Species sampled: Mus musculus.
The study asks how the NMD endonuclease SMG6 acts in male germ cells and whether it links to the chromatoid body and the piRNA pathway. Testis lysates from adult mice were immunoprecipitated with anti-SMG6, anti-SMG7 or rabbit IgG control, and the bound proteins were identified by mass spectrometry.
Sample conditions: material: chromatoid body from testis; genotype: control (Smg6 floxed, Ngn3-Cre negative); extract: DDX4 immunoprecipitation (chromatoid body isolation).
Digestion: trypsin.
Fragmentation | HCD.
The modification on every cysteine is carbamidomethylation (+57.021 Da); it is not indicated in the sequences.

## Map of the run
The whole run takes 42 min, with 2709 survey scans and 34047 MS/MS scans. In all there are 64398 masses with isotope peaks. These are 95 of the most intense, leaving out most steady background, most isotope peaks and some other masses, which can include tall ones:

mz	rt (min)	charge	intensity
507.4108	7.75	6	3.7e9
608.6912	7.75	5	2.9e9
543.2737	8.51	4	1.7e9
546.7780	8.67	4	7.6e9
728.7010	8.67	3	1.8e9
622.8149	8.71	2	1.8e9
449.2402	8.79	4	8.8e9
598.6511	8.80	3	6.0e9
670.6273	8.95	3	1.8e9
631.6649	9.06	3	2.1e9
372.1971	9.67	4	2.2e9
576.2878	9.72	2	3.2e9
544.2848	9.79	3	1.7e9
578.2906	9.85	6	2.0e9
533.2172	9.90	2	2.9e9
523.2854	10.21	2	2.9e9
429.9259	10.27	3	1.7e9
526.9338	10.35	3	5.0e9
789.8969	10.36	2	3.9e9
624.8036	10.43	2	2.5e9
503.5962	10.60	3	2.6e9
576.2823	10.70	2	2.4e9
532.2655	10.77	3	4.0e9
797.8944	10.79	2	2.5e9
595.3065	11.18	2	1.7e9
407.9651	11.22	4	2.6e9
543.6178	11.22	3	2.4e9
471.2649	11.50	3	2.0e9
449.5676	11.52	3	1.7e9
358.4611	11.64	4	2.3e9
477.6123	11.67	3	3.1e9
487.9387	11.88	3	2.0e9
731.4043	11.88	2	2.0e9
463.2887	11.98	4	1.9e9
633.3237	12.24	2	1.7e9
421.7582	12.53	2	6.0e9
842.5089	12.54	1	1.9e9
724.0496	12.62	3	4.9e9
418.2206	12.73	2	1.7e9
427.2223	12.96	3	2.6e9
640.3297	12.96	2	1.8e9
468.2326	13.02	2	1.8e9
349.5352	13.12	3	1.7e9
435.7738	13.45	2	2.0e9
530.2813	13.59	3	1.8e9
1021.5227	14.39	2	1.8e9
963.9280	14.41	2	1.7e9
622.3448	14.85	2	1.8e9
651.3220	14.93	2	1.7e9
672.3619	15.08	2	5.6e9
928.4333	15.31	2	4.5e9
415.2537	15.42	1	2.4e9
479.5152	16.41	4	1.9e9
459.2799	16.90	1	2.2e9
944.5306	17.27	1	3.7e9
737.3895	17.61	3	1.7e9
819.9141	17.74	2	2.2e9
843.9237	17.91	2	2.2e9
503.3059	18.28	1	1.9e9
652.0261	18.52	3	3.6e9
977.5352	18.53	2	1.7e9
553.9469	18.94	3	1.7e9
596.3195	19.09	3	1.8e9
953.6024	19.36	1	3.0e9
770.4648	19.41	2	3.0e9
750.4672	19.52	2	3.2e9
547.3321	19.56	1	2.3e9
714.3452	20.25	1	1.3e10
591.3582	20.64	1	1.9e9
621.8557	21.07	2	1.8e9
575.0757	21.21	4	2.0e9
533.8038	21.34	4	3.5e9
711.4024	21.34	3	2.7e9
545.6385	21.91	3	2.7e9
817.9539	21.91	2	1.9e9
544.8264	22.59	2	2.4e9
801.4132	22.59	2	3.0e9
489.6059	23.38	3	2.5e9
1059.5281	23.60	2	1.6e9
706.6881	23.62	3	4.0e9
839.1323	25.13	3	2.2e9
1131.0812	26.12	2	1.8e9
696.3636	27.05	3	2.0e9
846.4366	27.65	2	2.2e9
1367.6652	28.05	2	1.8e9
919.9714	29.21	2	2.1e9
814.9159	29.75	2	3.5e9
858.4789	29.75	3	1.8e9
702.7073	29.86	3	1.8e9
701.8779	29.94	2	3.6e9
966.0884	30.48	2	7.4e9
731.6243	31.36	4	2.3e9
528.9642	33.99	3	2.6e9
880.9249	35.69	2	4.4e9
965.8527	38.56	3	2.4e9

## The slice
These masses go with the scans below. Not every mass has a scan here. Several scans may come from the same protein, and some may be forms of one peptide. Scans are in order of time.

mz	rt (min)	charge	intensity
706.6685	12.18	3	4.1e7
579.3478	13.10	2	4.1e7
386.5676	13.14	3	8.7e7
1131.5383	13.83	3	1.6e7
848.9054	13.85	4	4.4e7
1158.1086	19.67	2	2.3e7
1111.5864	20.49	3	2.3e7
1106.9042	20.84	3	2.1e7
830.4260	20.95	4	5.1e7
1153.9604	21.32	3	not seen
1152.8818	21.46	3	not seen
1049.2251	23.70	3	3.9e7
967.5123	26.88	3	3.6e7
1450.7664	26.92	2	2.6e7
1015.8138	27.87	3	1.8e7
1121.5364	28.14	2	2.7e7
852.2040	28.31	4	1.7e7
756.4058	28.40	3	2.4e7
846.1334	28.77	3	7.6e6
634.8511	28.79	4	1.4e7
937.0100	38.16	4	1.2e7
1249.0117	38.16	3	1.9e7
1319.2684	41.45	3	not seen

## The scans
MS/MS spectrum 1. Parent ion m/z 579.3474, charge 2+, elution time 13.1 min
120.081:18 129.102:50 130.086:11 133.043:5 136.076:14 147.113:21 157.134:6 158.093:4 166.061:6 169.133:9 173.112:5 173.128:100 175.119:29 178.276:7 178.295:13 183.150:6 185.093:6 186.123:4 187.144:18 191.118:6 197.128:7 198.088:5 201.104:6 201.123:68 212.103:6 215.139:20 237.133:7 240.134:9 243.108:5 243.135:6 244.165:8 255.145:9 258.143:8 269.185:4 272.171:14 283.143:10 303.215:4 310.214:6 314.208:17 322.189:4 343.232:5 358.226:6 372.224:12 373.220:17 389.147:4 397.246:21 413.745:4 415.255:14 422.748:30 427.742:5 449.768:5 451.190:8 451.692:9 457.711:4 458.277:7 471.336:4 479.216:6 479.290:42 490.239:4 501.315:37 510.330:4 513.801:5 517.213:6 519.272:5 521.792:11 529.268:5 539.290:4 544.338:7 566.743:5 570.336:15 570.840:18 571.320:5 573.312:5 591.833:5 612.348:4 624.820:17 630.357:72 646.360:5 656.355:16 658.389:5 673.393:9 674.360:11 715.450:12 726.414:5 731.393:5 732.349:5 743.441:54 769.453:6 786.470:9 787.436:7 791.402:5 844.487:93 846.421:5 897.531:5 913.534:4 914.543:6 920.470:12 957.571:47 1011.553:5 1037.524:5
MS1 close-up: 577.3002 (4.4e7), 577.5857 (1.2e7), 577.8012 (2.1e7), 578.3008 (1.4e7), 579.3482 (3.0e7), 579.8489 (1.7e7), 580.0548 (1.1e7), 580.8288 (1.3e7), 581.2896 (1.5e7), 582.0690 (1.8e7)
Candidate sequences:
  SLLTIEKTPR [99%]
Fragment ions: 173.128: a2; 844.487: y7; 630.357: y5; 201.123: b2; 743.441: y6; 957.571: y8; 479.290: y8++; 501.315: y4; 422.748: y7++; 175.119: y1; 397.246: b4-H2O; 215.139: internal LT; 570.840: p-NH3++; 187.144: internal LT-CO; 314.208: b3; 373.220: y3; 272.171: y2; 415.255: b4; 372.224: y6++; 240.134: internal EK-H2O; 255.145: y2-NH3; 258.143: internal EK; 197.128: internal LT-H2O; 243.135: internal IE; 726.414: y6-NH3; 158.093: y1-NH3; 413.745: y7-H2O++; 510.330: b5-H2O; 612.348: y5-H2O

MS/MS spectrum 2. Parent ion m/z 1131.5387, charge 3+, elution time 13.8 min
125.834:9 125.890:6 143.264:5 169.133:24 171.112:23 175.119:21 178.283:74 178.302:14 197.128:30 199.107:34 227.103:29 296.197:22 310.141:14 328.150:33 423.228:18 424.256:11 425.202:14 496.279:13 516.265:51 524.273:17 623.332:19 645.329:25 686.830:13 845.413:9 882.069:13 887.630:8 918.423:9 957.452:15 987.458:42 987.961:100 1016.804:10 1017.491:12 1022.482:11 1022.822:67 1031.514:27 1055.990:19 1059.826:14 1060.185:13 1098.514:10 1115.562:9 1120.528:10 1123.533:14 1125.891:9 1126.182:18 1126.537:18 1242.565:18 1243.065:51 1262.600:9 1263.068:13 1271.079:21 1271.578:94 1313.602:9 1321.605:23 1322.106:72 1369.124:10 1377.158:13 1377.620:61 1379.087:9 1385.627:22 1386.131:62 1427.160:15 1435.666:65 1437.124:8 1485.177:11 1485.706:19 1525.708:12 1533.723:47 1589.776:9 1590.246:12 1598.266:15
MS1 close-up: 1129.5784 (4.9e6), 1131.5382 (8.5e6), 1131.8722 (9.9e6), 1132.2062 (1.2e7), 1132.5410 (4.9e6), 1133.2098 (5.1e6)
Candidate sequences:
  TPEPVVQTGPEFHPSTSTEQPDTREPSSQAR [90%]
Fragment ions: 1386.131: y25++ M+1; 1243.065: y22++ M+1; 516.265: y9++; 987.458: y18++; 199.107: b2; 328.150: b3; 1031.514: y9; 645.329: y6; 171.112: a2; 1321.605: y24++; 296.197: internal PVV; 1385.627: y25++; 175.119: y1; 1271.079: y23++; 1055.990: y19++; 623.332: b6; 1242.565: y22++; 524.273: b5; 310.141: b3-H2O; 425.202: b4; 1022.482: y28+++; 424.256: internal PVVQ; 1120.528: y20-H2O++

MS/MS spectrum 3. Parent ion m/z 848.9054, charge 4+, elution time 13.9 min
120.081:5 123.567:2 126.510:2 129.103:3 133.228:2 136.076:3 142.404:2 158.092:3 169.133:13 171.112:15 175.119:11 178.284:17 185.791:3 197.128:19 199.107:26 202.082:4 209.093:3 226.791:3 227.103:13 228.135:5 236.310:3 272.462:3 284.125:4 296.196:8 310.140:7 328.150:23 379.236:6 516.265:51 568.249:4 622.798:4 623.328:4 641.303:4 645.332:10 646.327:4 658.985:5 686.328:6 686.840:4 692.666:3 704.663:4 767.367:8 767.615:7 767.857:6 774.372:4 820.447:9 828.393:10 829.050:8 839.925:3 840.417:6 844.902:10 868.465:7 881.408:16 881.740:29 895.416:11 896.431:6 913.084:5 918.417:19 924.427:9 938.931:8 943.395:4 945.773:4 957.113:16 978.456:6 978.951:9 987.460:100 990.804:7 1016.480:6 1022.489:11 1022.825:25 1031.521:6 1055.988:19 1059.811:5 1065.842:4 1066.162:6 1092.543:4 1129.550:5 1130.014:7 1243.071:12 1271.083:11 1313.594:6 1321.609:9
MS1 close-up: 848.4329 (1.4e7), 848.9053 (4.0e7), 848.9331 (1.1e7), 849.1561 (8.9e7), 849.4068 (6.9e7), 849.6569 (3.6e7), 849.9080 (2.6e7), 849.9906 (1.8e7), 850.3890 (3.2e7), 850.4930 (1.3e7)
The same neutral mass as scan 2, at another charge and at about the same time. Shared peaks include scan 2's y6, y9, y9++, y18++, y19++, y23++, y24++ and y28+++.
Candidate sequences:
  TPEPVVQTGPEFHPSTSTEQPDTREPSSQAR [99%]
Fragment ions: 987.460: y18++; 516.265: y9++; 881.740: y24+++ M+1; 199.107: b2; 1022.825: y28+++ M+1; 328.150: b3; 197.128: internal PV; 1055.988: y19++; 957.113: y26+++; 881.408: y24+++; 171.112: a2; 169.133: internal PV-CO; 227.103: internal PE; 175.119: y1; 1022.489: y28+++; 1271.083: y23++; 895.416: y16++; 844.902: y15++; 645.332: y6; 1321.609: y24++; 978.951: y18-NH3++; 296.196: internal PVV; 938.931: y17++; 310.140: b3-H2O; 896.431: b17++; 686.328: y12++; 978.456: y18-H2O++; 1031.521: y9; 120.081: imm(F); 228.135: internal VQ; 774.372: y7; 284.125: internal GPE; 209.093: internal PE-H2O; 158.092: y1-NH3

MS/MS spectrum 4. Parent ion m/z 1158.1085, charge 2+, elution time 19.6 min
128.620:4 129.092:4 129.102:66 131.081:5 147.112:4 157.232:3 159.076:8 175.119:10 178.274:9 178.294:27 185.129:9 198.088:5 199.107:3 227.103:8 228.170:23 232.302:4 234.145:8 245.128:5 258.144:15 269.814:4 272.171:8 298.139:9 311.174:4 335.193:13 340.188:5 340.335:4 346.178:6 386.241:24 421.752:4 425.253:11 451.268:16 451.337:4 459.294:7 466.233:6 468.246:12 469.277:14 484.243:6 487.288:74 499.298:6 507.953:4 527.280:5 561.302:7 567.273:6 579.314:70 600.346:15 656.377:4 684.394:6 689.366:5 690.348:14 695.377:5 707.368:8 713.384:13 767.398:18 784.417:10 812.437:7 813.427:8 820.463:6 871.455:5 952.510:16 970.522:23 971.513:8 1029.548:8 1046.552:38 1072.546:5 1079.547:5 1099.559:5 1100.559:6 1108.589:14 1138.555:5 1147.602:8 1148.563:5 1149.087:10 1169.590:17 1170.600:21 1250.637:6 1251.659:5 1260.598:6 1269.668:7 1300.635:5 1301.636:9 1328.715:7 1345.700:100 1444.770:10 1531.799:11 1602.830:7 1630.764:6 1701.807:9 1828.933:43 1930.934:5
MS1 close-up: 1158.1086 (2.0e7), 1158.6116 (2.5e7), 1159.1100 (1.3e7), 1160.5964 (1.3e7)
Candidate sequences:
  SAVKTPEASVPTTPELQPFTSK [99%]
Fragment ions: 1345.700: y12; 487.288: b5; 579.314: y5; 129.102: y1-H2O; 1828.933: y17; 1046.552: y9; 386.241: b4; 970.522: b10; 228.170: internal VK; 767.398: b8-NH3; 952.510: b10-H2O; 258.144: b3; 690.348: y6-NH3; 469.277: b5-H2O; 335.193: y3; 713.384: b7; 468.246: internal PELQ; 1531.799: y14; 784.417: b8; 1444.770: y13; 298.139: internal PEA; 227.103: internal PE; 707.368: y6; 234.145: y2; 1147.602: y10; 1029.548: y19++; 159.076: b2; 1602.830: y15; 459.294: a5; 561.302: y5-H2O; 1269.668: b13; 820.463: y7; 346.178: internal PFT; 484.243: internal PEASV; 689.366: y6-H2O; 1251.659: b13-H2O; 871.455: b9; 340.188: internal PEL; 131.081: a2; 695.377: b7-H2O; 245.128: internal PF; 147.112: y1; 199.107: internal TP
Probably mixed in: GSALGVKADVDMPPYPDTPVQR [z=2] - 175.119: y1; 499.298: y4; 600.346: y5; 1072.546: y9; 1169.590: y10; 1300.635: y11

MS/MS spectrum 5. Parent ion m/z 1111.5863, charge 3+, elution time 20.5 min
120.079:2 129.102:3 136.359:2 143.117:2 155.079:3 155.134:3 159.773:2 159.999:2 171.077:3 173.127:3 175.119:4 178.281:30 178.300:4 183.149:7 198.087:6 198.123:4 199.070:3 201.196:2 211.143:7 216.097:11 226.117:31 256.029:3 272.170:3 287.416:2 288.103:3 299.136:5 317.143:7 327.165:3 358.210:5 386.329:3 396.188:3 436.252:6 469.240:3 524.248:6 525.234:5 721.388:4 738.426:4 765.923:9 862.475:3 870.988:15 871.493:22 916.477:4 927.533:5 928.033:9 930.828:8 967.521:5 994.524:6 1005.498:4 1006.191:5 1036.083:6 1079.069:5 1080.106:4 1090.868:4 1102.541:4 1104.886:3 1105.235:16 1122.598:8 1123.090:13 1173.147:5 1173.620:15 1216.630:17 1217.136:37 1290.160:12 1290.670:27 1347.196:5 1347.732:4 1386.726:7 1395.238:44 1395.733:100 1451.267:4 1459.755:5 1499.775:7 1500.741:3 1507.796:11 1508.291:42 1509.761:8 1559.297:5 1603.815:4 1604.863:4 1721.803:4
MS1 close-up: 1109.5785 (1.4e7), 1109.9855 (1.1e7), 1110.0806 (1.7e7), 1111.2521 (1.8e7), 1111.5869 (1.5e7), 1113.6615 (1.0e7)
Candidate sequences:
  QSTPQPLFSTSSSEIPLPESLHTKPNVRPR isolated at M+2 [75%]
  QSTPQ[Deamidated]PLFSTSSSEIPLPESLHTKPNVRPR isolated at M+1 [10%]
  QSTPQPLFSTSSSEIPLPESLHTKPN[Deamidated]VRPR isolated at M+1 [5%]
Deamidation and a 13C precursor both add about 1 Da.
Fragment ions (top candidate): 1395.733: y25++ M+1; 1395.238: y25++; 1508.291: y27++ M+1; 1217.136: y22++ M+1; 1290.670: y23++ M+1; 871.493: y15++ M+1; 1216.630: y22++; 1105.235: p-NH3+++; 870.988: y15++; 1123.090: y20++ M+1; 1290.160: y23++; 216.097: b2; 1507.796: y27++; 765.923: y13++; 928.033: y16++ M+1; 1122.598: y20++; 1386.726: y25-NH3++; 317.143: b3; 524.248: b5-H2O; 436.252: internal PQPL; 198.087: b2-H2O; 1079.069: y19++; 299.136: b3-H2O; 927.533: y16++; 525.234: b5-NH3; 358.210: internal PLF; 175.119: y1; 738.426: y6; 199.070: b2-NH3; 862.475: y15-NH3++; 327.165: internal TPQ; 272.170: y2; 396.188: b4-H2O; 120.079: imm(F)

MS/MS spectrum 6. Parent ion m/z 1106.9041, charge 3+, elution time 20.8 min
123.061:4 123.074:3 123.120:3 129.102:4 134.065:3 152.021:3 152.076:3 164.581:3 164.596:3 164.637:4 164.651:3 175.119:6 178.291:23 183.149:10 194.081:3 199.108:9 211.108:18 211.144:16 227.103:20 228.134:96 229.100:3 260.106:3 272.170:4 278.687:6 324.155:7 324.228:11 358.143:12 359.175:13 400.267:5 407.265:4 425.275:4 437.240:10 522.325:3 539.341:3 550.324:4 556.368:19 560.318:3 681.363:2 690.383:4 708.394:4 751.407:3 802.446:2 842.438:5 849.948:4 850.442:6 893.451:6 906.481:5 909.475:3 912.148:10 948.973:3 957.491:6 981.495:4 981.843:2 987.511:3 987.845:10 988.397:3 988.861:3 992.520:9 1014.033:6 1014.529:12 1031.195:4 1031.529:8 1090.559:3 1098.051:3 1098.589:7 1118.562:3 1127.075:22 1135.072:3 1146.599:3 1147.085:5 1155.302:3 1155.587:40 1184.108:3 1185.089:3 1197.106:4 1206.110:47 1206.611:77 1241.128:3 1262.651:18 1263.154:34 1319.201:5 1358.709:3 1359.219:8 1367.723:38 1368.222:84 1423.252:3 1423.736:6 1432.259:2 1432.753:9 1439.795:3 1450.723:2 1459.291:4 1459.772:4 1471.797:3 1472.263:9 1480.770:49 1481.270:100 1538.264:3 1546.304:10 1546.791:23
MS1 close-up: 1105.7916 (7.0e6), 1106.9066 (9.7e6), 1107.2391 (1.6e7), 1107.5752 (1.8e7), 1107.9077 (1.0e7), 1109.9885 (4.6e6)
Candidate sequences:
  VQMPEPLLTGPEIQSPTSTEQSVTPDRKPR [99%]
Fragment ions: 1481.270: y27++ M+1; 228.134: b2; 1368.222: y25++ M+1; 1206.611: y22++ M+1; 1480.770: y27++; 1206.110: y22++; 1155.587: y21++; 1367.723: y25++; 1263.154: y23++ M+1; 1127.075: y20++; 227.103: internal PE; 556.368: y4; 211.108: b2-NH3; 1262.651: y23++; 211.144: internal PL; 359.175: b3; 1014.529: y18++ M+1; 358.143: internal MPE; 324.228: internal PLL; 183.149: internal PL-CO; 437.240: internal PEPL; 1546.304: y28++; 1472.263: y27-NH3++; 199.108: internal PT; 992.520: b9-NH3; 1359.219: y25-NH3++; 1031.529: y28+++ M+1; 324.155: internal PEP; 893.451: y16++; 957.491: y17++; 175.119: y1; 278.687: y4++; 1014.033: y18++; 1423.736: y26-NH3++; 1319.201: y24++; 400.267: y3; 1147.085: y21-NH3++; 272.170: y2; 425.275: internal PLLT; 550.324: internal PEPLL; 849.948: y15++; 1197.106: y22-H2O++; 1031.195: y28+++; 1358.709: y25-H2O++; 1146.599: b11-NH3; 987.511: y27+++; 539.341: y4-NH3; 1423.252: y26-H2O++; 948.973: y17-NH3++; 260.106: internal QM; 1118.562: y20-NH3++; 229.100: internal MP; 1432.259: y26++

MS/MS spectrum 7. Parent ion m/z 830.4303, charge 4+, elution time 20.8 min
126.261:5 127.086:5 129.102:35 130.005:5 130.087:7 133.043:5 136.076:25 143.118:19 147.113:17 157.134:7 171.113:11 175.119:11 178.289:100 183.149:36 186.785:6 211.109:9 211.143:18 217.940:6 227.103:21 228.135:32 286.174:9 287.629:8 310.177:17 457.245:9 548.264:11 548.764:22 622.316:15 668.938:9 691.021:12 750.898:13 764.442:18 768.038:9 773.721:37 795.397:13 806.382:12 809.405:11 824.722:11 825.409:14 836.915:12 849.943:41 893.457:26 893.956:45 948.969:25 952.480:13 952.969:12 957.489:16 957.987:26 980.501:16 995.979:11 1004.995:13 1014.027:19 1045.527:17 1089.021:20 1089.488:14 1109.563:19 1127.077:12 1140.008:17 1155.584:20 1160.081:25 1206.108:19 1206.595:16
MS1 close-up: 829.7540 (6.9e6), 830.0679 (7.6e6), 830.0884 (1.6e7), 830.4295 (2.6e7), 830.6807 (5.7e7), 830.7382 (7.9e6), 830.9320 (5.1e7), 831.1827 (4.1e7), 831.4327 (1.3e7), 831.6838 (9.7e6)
Same neutral mass as scan 6, at another charge and at about the same time. Recurring here: scan 6's y1, y15++, y16++, y17++, y18++, y20++, y21++ and y22++.
Candidate sequences:
  VQMPEPLLTGPEIQSPTSTEQSVTPDRKPR [90%]
Fragment ions: 893.956: y16++ M+1; 849.943: y15++; 228.135: b2; 893.457: y16++; 957.987: y17++ M+1; 948.969: y17-NH3++; 1155.584: y21++; 1206.108: y22++; 1014.027: y18++; 957.489: y17++; 795.397: b7; 750.898: y13++; 1127.077: y20++; 175.119: y1; 211.109: b2-NH3

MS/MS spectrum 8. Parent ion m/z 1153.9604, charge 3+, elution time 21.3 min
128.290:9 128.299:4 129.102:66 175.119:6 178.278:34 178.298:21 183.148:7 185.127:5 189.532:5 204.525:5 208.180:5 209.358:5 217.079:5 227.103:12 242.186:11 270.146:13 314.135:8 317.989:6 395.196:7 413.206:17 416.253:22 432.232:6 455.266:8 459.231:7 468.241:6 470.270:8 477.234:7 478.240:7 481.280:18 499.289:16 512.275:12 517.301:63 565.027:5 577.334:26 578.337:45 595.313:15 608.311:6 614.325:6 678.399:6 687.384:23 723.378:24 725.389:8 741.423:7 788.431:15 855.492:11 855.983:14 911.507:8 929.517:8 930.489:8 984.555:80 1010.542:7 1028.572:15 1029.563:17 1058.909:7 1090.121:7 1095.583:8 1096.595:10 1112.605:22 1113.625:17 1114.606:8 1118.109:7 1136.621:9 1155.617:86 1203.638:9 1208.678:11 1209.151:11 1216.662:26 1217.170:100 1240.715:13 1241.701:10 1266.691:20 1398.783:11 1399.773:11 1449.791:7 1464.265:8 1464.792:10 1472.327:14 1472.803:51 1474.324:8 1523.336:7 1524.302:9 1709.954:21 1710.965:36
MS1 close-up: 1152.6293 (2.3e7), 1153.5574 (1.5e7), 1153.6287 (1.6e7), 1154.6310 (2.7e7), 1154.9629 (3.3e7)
Candidate sequences:
  SSIKTPESVVPTGPELQPLTSAKQPVTPNLTSR [90%]
Fragment ions: 984.555: y9; 517.301: b5; 1710.965: y16 M+1; 1216.662: y23++; 687.384: y6; 416.253: b4; 1112.605: y10; 1709.954: y16; 413.206: internal PESV; 499.289: b5-H2O; 788.431: y7; 1028.572: b10; 595.313: internal PTGPEL; 1472.327: y28++; 1240.715: y11; 270.146: b3-H2O; 512.275: internal PESVV; 1398.783: y13; 1208.678: b12-H2O; 855.492: y16++; 1096.595: y10-NH3 M+1; 1095.583: y10-NH3; 314.135: internal PES; 725.389: b7-H2O; 1010.542: b10-H2O; 741.423: y14-H2O++; 175.119: y1

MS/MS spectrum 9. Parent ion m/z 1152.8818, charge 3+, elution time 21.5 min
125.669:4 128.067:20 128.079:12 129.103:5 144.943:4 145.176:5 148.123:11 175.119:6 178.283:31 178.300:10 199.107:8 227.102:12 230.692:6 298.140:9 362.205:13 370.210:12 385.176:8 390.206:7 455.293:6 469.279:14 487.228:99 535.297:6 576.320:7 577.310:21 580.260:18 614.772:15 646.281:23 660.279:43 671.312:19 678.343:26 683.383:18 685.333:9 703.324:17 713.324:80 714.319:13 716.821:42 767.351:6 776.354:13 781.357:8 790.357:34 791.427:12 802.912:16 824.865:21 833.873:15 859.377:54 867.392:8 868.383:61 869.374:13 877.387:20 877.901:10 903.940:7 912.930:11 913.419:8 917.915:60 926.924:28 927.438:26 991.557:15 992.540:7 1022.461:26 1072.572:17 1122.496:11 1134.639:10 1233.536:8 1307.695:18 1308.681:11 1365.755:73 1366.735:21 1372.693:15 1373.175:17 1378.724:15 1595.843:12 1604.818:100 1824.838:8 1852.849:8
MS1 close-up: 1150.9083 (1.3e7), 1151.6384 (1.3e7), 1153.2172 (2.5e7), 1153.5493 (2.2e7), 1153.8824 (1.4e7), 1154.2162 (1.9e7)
Candidate sequences:
  ASRGDPEPPDHCLFSSVPEASTQSLLTSQSQK [99%]
Fragment ions: 1604.818: y15; 487.228: b5; 713.324: b7; 868.383: b16-H2O++; 917.915: b17-H2O++; 660.279: b12++; 716.821: b13++; 790.357: b14++; 926.924: b17++; 1022.461: b10; 678.343: y6; 824.865: b15-H2O++; 877.387: b16++; 1307.695: y12; 580.260: b11++; 802.912: y15++; 833.873: b15++; 991.557: y9; 1378.724: y13; 362.205: y3; 791.427: y7; 227.102: internal PE; 685.333: a7; 298.140: internal PEA; 385.176: internal PEAS; 1824.838: a17; 1852.849: b17; 199.107: internal PE-CO; 781.357: b14-H2O++; 129.103: y1-H2O

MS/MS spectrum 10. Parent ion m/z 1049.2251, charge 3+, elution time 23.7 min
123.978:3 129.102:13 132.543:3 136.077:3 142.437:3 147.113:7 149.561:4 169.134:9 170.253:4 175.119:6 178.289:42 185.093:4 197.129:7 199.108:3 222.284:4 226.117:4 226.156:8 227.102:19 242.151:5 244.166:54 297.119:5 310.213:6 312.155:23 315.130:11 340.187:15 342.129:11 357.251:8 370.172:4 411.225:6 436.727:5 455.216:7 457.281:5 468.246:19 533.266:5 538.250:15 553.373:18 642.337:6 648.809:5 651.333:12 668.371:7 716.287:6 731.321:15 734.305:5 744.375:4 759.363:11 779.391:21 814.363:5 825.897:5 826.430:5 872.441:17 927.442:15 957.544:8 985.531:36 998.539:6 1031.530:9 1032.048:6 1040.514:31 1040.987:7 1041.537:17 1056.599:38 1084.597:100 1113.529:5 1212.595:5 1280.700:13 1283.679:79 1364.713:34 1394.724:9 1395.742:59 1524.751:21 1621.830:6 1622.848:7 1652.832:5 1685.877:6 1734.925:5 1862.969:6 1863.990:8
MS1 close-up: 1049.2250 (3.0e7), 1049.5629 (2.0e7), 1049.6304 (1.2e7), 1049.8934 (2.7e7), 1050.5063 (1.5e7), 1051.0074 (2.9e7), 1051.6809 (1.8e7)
Candidate sequences:
  SSTRTPELIVPVDPELQPSTSTEQPVIPK [99%]
Fragment ions: 1084.597: b10; 1283.679: y12; 1395.742: b13; 244.166: y2; 1056.599: a10; 985.531: b9; 312.155: internal PVD; 468.246: internal PELQ; 227.102: internal PE; 553.373: y5; 872.441: b8; 340.187: internal PEL; 538.250: internal PVDPE; 129.102: y1-H2O; 1280.700: b12; 651.333: internal PVDPEL; 342.129: internal DPE; 759.363: b7; 169.134: internal VP-CO; 1031.530: y19++; 1394.724: y13-NH3; 226.156: y2-H2O; 357.251: y3; 197.129: internal VP; 147.113: y1; 310.213: internal IVP; 1621.830: b15; 998.539: y9; 642.337: y12++; 1862.969: b17; 411.225: internal VPVD; 1734.925: b16; 242.151: internal LQ; 533.266: b5; 436.727: b8++; 185.093: internal PS; 226.117: internal QP; 199.108: internal TP

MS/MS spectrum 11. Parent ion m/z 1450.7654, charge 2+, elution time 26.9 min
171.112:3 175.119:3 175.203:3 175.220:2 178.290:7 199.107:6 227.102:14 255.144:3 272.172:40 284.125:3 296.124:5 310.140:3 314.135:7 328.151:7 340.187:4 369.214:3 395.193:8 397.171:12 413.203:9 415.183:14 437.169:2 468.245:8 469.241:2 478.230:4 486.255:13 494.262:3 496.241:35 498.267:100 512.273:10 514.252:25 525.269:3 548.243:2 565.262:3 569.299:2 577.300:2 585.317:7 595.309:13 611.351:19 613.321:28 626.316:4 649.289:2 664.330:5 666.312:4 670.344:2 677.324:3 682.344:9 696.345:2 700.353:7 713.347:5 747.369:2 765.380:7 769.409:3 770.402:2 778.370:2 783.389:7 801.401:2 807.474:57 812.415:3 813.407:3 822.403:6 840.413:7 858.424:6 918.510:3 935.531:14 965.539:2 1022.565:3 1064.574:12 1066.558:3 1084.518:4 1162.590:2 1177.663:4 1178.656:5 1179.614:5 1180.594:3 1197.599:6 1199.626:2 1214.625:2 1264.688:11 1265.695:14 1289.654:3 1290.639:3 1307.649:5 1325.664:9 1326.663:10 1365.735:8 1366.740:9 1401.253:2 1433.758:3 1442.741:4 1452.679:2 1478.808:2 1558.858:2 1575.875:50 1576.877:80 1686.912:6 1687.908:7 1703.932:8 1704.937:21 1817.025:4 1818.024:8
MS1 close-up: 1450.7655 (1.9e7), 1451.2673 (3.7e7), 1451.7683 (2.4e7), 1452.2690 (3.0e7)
Candidate sequences:
  TPESVVSTGPELQPLTSIEQPVIPEPR [99%]
Fragment ions: 498.267: y4; 1576.877: y14 M+1; 807.474: y7; 1575.875: y14; 272.172: y2; 496.241: b5-H2O; 613.321: b6; 514.252: b5; 611.351: y5; 1265.695: y11 M+1; 935.531: y8; 227.102: internal PE; 415.183: b4; 486.255: a5; 595.309: b6-H2O; 1064.574: y9; 397.171: b4-H2O; 1264.688: y11; 1326.663: b13 M+1; 512.273: internal PESVV; 1325.664: b13; 1366.740: y12 M+1; 413.203: internal PESV; 682.344: b7-H2O; 1703.932: y15; 468.245: internal PELQ; 1365.735: y12; 1818.024: y16 M+1; 840.413: b9-H2O; 783.389: b8-H2O; 328.151: b3; 1687.908: y15-NH3 M+1; 314.135: internal PES; 700.353: b7; 199.107: b2; 1686.912: y15-NH3; 1197.599: b12; 858.424: b9; 1307.649: b13-H2O; 296.124: internal PES-H2O; 1817.025: y16; 1177.663: y10; 340.187: internal PEL; 1084.518: b11; 171.112: a2; 310.140: b3-H2O; 175.119: y1; 918.510: y8-NH3; 255.144: y2-NH3; 284.125: internal GPE; 1558.858: y14-NH3; 801.401: b8

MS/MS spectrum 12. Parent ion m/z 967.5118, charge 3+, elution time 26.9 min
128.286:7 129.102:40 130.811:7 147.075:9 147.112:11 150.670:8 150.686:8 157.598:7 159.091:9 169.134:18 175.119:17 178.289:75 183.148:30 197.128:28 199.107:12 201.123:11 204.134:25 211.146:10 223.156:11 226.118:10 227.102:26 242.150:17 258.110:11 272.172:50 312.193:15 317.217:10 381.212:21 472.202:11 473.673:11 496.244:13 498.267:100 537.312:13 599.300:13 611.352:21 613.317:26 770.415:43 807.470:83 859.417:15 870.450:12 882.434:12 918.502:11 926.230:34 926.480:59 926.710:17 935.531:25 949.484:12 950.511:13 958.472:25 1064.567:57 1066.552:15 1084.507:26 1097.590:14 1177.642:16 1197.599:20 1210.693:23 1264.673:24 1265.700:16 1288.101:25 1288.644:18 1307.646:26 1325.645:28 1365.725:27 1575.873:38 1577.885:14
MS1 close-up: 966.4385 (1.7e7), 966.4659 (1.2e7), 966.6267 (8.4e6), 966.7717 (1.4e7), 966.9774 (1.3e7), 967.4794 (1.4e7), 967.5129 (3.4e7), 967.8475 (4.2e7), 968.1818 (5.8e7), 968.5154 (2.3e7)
The same neutral mass as scan 11, in a different charge state and at about the same time. Recurring here: that scan's y5, y7, y8, y9, y10, y11, y12 and y14.
Candidate sequences:
  TPESVVSTGPELQPLTSIEQPVIPEPR [99%]
Fragment ions: 498.267: y4; 807.470: y7; 1064.567: y9; 272.172: y2; 1575.873: y14; 1325.645: b13; 197.128: internal PV; 1365.725: y12; 227.102: internal PE; 1084.507: b11; 613.317: b6; 1307.646: b13-H2O; 935.531: y8; 1264.673: y11; 611.352: y5; 1197.599: b12; 169.134: internal PV-CO; 242.150: internal LQ; 175.119: y1; 1177.642: y10; 312.193: internal PLT; 496.244: b5-H2O; 599.300: internal PESVVS; 199.107: b2; 918.502: y8-NH3; 201.123: internal SI; 226.118: internal QP

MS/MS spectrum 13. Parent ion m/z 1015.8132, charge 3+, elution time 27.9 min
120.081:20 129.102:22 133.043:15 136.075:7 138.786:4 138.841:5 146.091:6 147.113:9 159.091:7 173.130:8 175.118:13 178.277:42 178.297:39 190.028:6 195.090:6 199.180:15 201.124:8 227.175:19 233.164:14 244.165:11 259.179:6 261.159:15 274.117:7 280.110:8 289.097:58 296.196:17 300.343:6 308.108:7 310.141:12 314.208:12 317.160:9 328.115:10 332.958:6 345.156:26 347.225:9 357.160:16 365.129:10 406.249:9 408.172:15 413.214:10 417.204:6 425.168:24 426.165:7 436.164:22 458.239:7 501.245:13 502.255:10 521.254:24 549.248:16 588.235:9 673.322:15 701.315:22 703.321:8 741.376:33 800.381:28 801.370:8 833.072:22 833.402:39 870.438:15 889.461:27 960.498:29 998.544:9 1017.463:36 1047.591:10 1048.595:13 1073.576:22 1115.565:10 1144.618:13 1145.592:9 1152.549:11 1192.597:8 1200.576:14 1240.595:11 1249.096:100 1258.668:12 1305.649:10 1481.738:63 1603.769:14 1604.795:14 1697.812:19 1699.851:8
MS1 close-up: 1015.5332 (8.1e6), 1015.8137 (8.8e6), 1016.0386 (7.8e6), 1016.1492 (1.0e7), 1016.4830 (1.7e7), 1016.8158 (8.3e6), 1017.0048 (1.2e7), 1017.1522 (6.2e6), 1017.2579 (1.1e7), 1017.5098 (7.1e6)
Candidate sequences:
  AGCFLPPDDYLVTDPEQEKNFSFSLR [90%]
Fragment ions: 1249.096: y21++; 1481.738: y12; 289.097: b3; 741.376: y12++; 521.254: a5; 425.168: internal PPDD; 701.315: internal PPDDYL; 436.164: b4; 120.081: imm(F); 1697.812: y14; 549.248: b5; 870.438: y7; 408.172: a4; 133.043: imm(C(cam)); 1200.576: y20++; 175.118: y1; 310.141: internal PPD; 1240.595: y21-NH3++; 365.129: internal GCF; 1305.649: y22++; 328.115: internal PDD; 998.544: y8; 136.075: imm(Y)
Probably mixed in: LISLTDENALAGNEELTVK [z=2] - 147.113: y1; 227.175: b2; 314.208: b3; 889.461: y8; 960.498: y9; 1144.618: y11; 1258.668: y12

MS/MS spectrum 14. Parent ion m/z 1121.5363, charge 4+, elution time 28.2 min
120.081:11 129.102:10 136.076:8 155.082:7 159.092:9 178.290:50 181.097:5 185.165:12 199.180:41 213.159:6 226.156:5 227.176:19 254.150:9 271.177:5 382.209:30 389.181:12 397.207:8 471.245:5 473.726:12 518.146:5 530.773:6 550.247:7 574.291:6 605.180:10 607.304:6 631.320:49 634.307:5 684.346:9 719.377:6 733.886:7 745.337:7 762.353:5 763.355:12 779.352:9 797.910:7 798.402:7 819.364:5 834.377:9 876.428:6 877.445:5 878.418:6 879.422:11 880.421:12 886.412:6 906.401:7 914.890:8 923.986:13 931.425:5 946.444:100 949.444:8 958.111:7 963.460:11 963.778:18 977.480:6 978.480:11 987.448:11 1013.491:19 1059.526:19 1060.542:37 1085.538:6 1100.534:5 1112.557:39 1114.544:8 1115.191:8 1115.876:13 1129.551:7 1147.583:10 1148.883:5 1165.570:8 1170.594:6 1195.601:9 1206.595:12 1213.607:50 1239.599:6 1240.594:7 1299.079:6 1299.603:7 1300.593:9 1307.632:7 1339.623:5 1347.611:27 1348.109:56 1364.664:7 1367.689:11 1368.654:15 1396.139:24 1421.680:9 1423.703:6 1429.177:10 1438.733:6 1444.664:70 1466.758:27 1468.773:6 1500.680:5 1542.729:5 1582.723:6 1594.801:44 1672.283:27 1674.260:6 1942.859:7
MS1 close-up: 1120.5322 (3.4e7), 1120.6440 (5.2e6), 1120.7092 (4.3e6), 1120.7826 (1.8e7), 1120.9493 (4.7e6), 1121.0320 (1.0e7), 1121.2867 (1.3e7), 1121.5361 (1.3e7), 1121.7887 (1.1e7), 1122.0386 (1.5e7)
Candidate sequences:
  LLEDYEIHVTPGVQPPPPQMGEIISCCGGTFLPSMPHSYK isolated at M+1 [99%]
Fragment ions: 946.444: y8; 1444.664: y26++; 1348.109: y24++ M+1; 1213.607: b10; 631.320: y5; 1594.801: b14; 199.180: a2; 1112.557: b9; 382.209: internal PGVQ; 1466.758: b13; 1347.611: y24++; 1396.139: y25++; 227.176: b2; 1013.491: b8; 1059.526: y9; 1206.595: y10; 763.355: b6; 473.726: y8++; 120.081: imm(F); 963.460: y26+++; 1367.689: b12; 129.102: y1-H2O; 684.346: b12++; 1421.680: y13; 1195.601: b10-H2O; 254.150: internal PGV; 914.890: y16++; 136.076: imm(Y); 397.207: y3; 155.082: internal PG; 797.910: b14++; 1364.664: y12; 733.886: b13++; 1240.594: y34+++; 550.247: internal PSMPH; 1307.632: y11; 745.337: b6-H2O; 876.428: b7; 1299.079: y23++; 607.304: b10++; 634.307: b5; 762.353: y6; 471.245: b4

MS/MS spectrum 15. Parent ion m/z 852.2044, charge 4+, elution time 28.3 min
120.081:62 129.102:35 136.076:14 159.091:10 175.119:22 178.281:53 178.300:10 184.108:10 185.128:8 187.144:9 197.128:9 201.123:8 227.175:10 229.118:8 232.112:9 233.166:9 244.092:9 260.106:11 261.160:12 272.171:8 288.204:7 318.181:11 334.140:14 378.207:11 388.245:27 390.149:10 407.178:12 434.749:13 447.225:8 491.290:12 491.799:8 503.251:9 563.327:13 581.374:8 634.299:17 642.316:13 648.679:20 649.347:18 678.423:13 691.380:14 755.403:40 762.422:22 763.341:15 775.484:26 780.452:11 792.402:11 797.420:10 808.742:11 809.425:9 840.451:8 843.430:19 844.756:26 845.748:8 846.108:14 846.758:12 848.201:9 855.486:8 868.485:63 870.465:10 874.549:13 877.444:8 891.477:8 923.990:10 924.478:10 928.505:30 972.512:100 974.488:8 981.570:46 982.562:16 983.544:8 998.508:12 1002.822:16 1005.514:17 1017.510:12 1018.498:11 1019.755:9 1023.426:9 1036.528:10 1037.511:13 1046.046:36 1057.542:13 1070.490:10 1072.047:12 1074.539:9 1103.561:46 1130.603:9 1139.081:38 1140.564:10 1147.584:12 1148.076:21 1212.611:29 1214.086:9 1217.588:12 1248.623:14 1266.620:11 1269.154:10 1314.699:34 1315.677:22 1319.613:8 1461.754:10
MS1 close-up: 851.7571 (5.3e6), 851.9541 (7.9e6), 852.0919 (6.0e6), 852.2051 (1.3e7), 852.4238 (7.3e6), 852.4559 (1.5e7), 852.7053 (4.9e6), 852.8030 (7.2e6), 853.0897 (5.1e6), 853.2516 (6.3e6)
Candidate sequences:
  LRDQELILFADFPCQYHRLDVPPPLVPR isolated at M+1 [99%]
Fragment ions: 972.512: y16++; 868.485: b7; 120.081: imm(F); 1103.561: y18++; 981.570: b8; 755.403: b6; 1139.081: y19++; 1046.046: y17++; 1314.699: b11; 1212.611: y20++; 388.245: y7++; 775.484: y7; 175.119: y1; 1315.677: b21++; 648.679: y16+++; 649.347: b11-NH3++; 136.076: imm(Y); 334.140: internal FAD; 678.423: y6; 434.749: b7++; 874.549: y8; 642.316: b5; 261.160: internal LF; 491.290: b8++; 378.207: b6++; 808.742: y20+++; 923.990: y15++; 227.175: internal LI; 184.108: b3-H2O++; 1269.154: y21++; 1461.754: b12; 233.166: internal LF-CO; 244.092: internal DQ; 197.128: internal VP; 581.374: y5; 201.123: internal LD-CO; 272.171: y2; 447.225: internal LFAD; 974.488: b24+++; 877.444: b21+++; 229.118: internal LD

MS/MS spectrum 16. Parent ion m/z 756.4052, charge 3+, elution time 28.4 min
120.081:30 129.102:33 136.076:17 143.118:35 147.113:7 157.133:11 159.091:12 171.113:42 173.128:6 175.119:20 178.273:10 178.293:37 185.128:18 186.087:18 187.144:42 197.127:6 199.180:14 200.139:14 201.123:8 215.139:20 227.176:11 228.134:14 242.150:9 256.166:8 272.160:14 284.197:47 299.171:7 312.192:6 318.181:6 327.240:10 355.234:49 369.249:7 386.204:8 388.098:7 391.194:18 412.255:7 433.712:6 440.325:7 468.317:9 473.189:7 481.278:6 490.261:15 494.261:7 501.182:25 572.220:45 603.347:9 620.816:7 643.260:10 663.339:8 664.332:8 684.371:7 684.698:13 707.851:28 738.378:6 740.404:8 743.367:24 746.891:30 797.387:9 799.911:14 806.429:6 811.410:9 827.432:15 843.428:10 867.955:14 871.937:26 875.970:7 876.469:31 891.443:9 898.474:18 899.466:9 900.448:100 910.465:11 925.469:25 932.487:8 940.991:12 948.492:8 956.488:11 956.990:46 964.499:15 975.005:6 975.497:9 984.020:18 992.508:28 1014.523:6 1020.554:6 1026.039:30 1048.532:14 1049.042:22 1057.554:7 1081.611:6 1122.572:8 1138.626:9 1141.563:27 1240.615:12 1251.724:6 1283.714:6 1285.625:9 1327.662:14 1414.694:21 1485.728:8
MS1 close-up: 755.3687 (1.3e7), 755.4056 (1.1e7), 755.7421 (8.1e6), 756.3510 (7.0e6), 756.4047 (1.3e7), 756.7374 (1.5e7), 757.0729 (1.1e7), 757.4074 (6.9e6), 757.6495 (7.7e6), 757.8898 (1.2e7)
Candidate sequences:
  AVLALGGSLASSVNEASHLVTDR [99%]
Fragment ions: 900.448: y18++; 355.234: b4; 284.197: b3; 956.990: y19++; 171.113: b2; 143.118: a2; 992.508: y20++; 707.851: y13++; 1141.563: y10; 871.937: y17++; 743.367: y14++; 1049.042: y21++; 1414.694: y13; 175.119: y1; 185.128: internal LA; 898.474: y8; 391.194: y3; 490.261: y4; 827.432: y7; 799.911: y15++; 228.134: internal LGG; 272.160: internal SLA; 1327.662: y12; 1240.615: y11; 157.133: internal LA-CO; 327.240: a4; 843.428: y16++; 242.150: internal ALG; 891.443: y18-H2O++; 468.317: b5; 603.347: y5; 740.404: y6; 1485.728: y14; 201.123: internal SL; 664.332: y12++; 299.171: internal ALGG; 440.325: a5; 620.816: y11++; 173.128: internal SL-CO

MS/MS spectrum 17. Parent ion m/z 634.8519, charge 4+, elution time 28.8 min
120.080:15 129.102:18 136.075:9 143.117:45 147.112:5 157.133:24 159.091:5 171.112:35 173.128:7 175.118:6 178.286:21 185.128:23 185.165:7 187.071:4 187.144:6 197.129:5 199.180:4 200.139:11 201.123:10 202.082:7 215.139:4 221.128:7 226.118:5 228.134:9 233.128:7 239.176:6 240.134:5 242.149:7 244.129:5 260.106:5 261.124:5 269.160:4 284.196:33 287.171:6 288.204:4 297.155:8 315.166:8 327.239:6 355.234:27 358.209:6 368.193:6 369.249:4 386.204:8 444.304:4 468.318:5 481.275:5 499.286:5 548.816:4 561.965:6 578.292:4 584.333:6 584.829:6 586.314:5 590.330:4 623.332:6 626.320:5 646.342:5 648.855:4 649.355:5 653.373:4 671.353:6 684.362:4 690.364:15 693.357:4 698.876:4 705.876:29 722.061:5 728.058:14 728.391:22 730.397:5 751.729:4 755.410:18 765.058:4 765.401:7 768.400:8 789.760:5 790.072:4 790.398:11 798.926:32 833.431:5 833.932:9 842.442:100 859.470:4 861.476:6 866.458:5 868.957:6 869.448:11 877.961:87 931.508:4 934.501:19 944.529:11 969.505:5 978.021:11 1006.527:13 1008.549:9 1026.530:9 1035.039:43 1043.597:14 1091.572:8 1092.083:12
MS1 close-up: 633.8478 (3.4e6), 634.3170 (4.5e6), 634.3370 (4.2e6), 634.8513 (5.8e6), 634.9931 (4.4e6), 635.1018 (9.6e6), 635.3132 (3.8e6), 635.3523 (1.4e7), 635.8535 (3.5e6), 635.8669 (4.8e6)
Compared with scan 16, the neutral mass is about 269.18 Da heavier. Shared peaks include that scan's b2, b3, b4, b5 and y1. Shifted by that mass, divided by the ion's charge: that scan's y11++ to 755.410 (y13++ here), y12++ to 798.926 (y14++ here), y13++ to 842.442 (y15++ here), y14++ to 877.961 (y16++ here), y15++ to 934.501 (y17++ here).
Candidate sequences:
  AVLALGGSLASSVNEASHLVTDRIR [99%]
Fragment ions: 842.442: y15++; 877.961: y16++; 143.117: a2; 1035.039: y20++; 171.112: b2; 284.196: b3; 798.926: y14++; 705.876: y12++; 355.234: b4; 157.133: internal LA-CO; 185.128: internal LA; 728.391: y21+++ M+1; 934.501: y17++; 755.410: y13++; 690.364: y20+++; 728.058: y21+++; 1006.527: y19++; 869.448: y16-NH3++; 978.021: y18++; 201.123: internal SL; 1026.530: y20-NH3++; 833.932: y15-NH3++; 228.134: internal LGG; 315.166: internal LGGS; 1091.572: y21++; 242.149: internal ALG; 202.082: internal GGS; 173.128: internal SL-CO; 175.118: y1; 868.957: y16-H2O++; 584.333: y10++; 327.239: a4; 623.332: y17+++; 561.965: y15+++; 671.353: y19+++; 468.318: b5; 969.505: y18-NH3++; 833.431: y15-H2O++; 649.355: y11++ M+1; 444.304: y3; 648.855: y11++; 751.729: y22+++; 288.204: y2; 548.816: y9++

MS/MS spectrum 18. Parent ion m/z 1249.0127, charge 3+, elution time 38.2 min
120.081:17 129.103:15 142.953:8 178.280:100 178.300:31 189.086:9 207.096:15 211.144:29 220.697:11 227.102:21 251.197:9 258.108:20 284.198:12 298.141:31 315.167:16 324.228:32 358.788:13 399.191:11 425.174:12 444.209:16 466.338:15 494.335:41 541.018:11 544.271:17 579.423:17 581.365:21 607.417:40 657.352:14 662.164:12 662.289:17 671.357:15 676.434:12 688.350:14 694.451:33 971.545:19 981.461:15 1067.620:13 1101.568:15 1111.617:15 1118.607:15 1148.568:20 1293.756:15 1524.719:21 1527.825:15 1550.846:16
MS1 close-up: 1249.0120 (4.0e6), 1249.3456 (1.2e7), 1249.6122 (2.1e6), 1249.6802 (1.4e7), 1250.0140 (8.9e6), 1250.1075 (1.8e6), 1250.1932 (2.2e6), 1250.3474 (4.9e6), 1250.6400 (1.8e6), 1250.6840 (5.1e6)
Candidate sequences:
  LGLPLLSPEFLLTGVLKQEATPEAFVLSNLEMSST [90%]
Fragment ions: 494.335: b5; 607.417: b6; 694.451: b7; 324.228: internal LPL; 298.141: internal PEA; 1524.719: y14; 579.423: a6; 120.081: imm(F); 444.209: internal SNLE; 315.167: internal LSN; 981.461: y9; 466.338: a5; 1293.756: b12; 207.096: y2; 1067.620: b10; 425.174: y4; 676.434: b7-H2O; 284.198: b3; 399.191: internal EATP; 189.086: y2-H2O

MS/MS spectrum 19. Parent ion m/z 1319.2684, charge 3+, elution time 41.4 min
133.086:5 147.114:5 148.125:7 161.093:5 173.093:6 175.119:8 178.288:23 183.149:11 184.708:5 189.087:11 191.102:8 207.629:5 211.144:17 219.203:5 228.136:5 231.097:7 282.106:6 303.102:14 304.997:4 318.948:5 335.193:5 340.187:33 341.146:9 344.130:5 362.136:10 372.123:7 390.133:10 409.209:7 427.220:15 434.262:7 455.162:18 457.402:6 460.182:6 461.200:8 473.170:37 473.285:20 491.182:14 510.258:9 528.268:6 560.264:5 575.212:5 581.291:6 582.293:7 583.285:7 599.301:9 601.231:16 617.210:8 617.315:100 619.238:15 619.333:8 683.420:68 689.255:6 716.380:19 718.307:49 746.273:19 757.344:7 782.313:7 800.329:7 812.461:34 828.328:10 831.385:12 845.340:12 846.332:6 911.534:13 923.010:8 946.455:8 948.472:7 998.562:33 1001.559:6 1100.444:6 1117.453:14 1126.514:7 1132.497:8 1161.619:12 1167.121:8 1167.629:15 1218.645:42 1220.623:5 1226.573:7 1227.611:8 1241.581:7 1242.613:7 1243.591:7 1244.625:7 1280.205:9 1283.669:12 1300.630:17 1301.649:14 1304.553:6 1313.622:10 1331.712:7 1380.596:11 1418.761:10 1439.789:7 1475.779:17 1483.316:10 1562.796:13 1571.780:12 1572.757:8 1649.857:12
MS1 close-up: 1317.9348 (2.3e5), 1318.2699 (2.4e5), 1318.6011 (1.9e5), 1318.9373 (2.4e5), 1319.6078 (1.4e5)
Candidate sequences:
  [Acetyl]-MESTQVIDWDAEEEEETELSSGSLGYSVEPIGQLR [99%]
Fragment ions: 683.420: y6; 718.307: b6; 1218.645: y11; 473.170: b4-H2O; 812.461: y7; 998.562: y9; 340.187: internal EPI; 473.285: y4; 1475.779: y14; 601.231: b5-H2O; 619.238: b5; 303.102: b2; 491.182: b4; 911.534: y8; 1562.796: y15; 1161.619: y10; 1649.857: y16; 831.385: b7; 390.133: b3; 1418.761: y13; 362.136: a3; 1132.497: b9; 175.119: y1; 372.123: b3-H2O; 1331.712: y12

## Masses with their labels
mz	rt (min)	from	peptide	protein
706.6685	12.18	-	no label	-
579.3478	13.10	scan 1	SLLTIEKTPR	Mdc1
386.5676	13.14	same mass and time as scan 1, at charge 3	SLLTIEKTPR	Mdc1
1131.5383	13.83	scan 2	TPEPVVQTGPEFHPSTSTEQPDTREPSSQAR	Mdc1
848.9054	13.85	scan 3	TPEPVVQTGPEFHPSTSTEQPDTREPSSQAR	Mdc1
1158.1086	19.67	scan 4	SAVKTPEASVPTTPELQPFTSK	Mdc1
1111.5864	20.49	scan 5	QSTPQPLFSTSSSEIPLPESLHTKPNVRPR isolated at M+2 (uncertain)	Mdc1
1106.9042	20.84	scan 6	VQMPEPLLTGPEIQSPTSTEQSVTPDRKPR	Mdc1
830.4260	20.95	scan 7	VQMPEPLLTGPEIQSPTSTEQSVTPDRKPR	Mdc1
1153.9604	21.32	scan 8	SSIKTPESVVPTGPELQPLTSAKQPVTPNLTSR	Mdc1
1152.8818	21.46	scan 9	ASRGDPEPPDHCLFSSVPEASTQSLLTSQSQK	Mdc1
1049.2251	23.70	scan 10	SSTRTPELIVPVDPELQPSTSTEQPVIPK	Mdc1
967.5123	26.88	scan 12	TPESVVSTGPELQPLTSIEQPVIPEPR	Mdc1
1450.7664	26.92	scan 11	TPESVVSTGPELQPLTSIEQPVIPEPR	Mdc1
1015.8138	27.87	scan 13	AGCFLPPDDYLVTDPEQEKNFSFSLR	Mdc1
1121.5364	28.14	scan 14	LLEDYEIHVTPGVQPPPPQMGEIISCCGGTFLPSMPHSYK isolated at M+1	Mdc1
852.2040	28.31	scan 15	LRDQELILFADFPCQYHRLDVPPPLVPR isolated at M+1	Mdc1
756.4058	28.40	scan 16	AVLALGGSLASSVNEASHLVTDR	Mdc1
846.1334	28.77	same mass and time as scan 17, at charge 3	AVLALGGSLASSVNEASHLVTDRIR	Mdc1
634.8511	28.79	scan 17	AVLALGGSLASSVNEASHLVTDRIR	Mdc1
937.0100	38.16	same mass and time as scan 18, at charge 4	LGLPLLSPEFLLTGVLKQEATPEAFVLSNLEMSST	Mdc1
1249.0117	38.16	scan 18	LGLPLLSPEFLLTGVLKQEATPEAFVLSNLEMSST	Mdc1
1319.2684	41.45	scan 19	[Acetyl]-MESTQVIDWDAEEEEETELSSGSLGYSVEPIGQLR	Mdc1

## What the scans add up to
- Scans 1, 2, 3, 4, 5, 6, 7, 8, 9, 10, 11, 12, 13, 14, 15, 16, 17, 18 and 19: 16 peptides of Mediator of DNA damage checkpoint protein 1 (Mdc1, Q5PSV9). These scans cover residues 1-35, 115-152, 948-1009, 1052-1080, 1090-1119, 1173-1199, 1208-1240, 1252-1282, 1286-1307, 1526-1550, 1577-1602, 1613-1652 and 1673-1707 of its 1707 residues.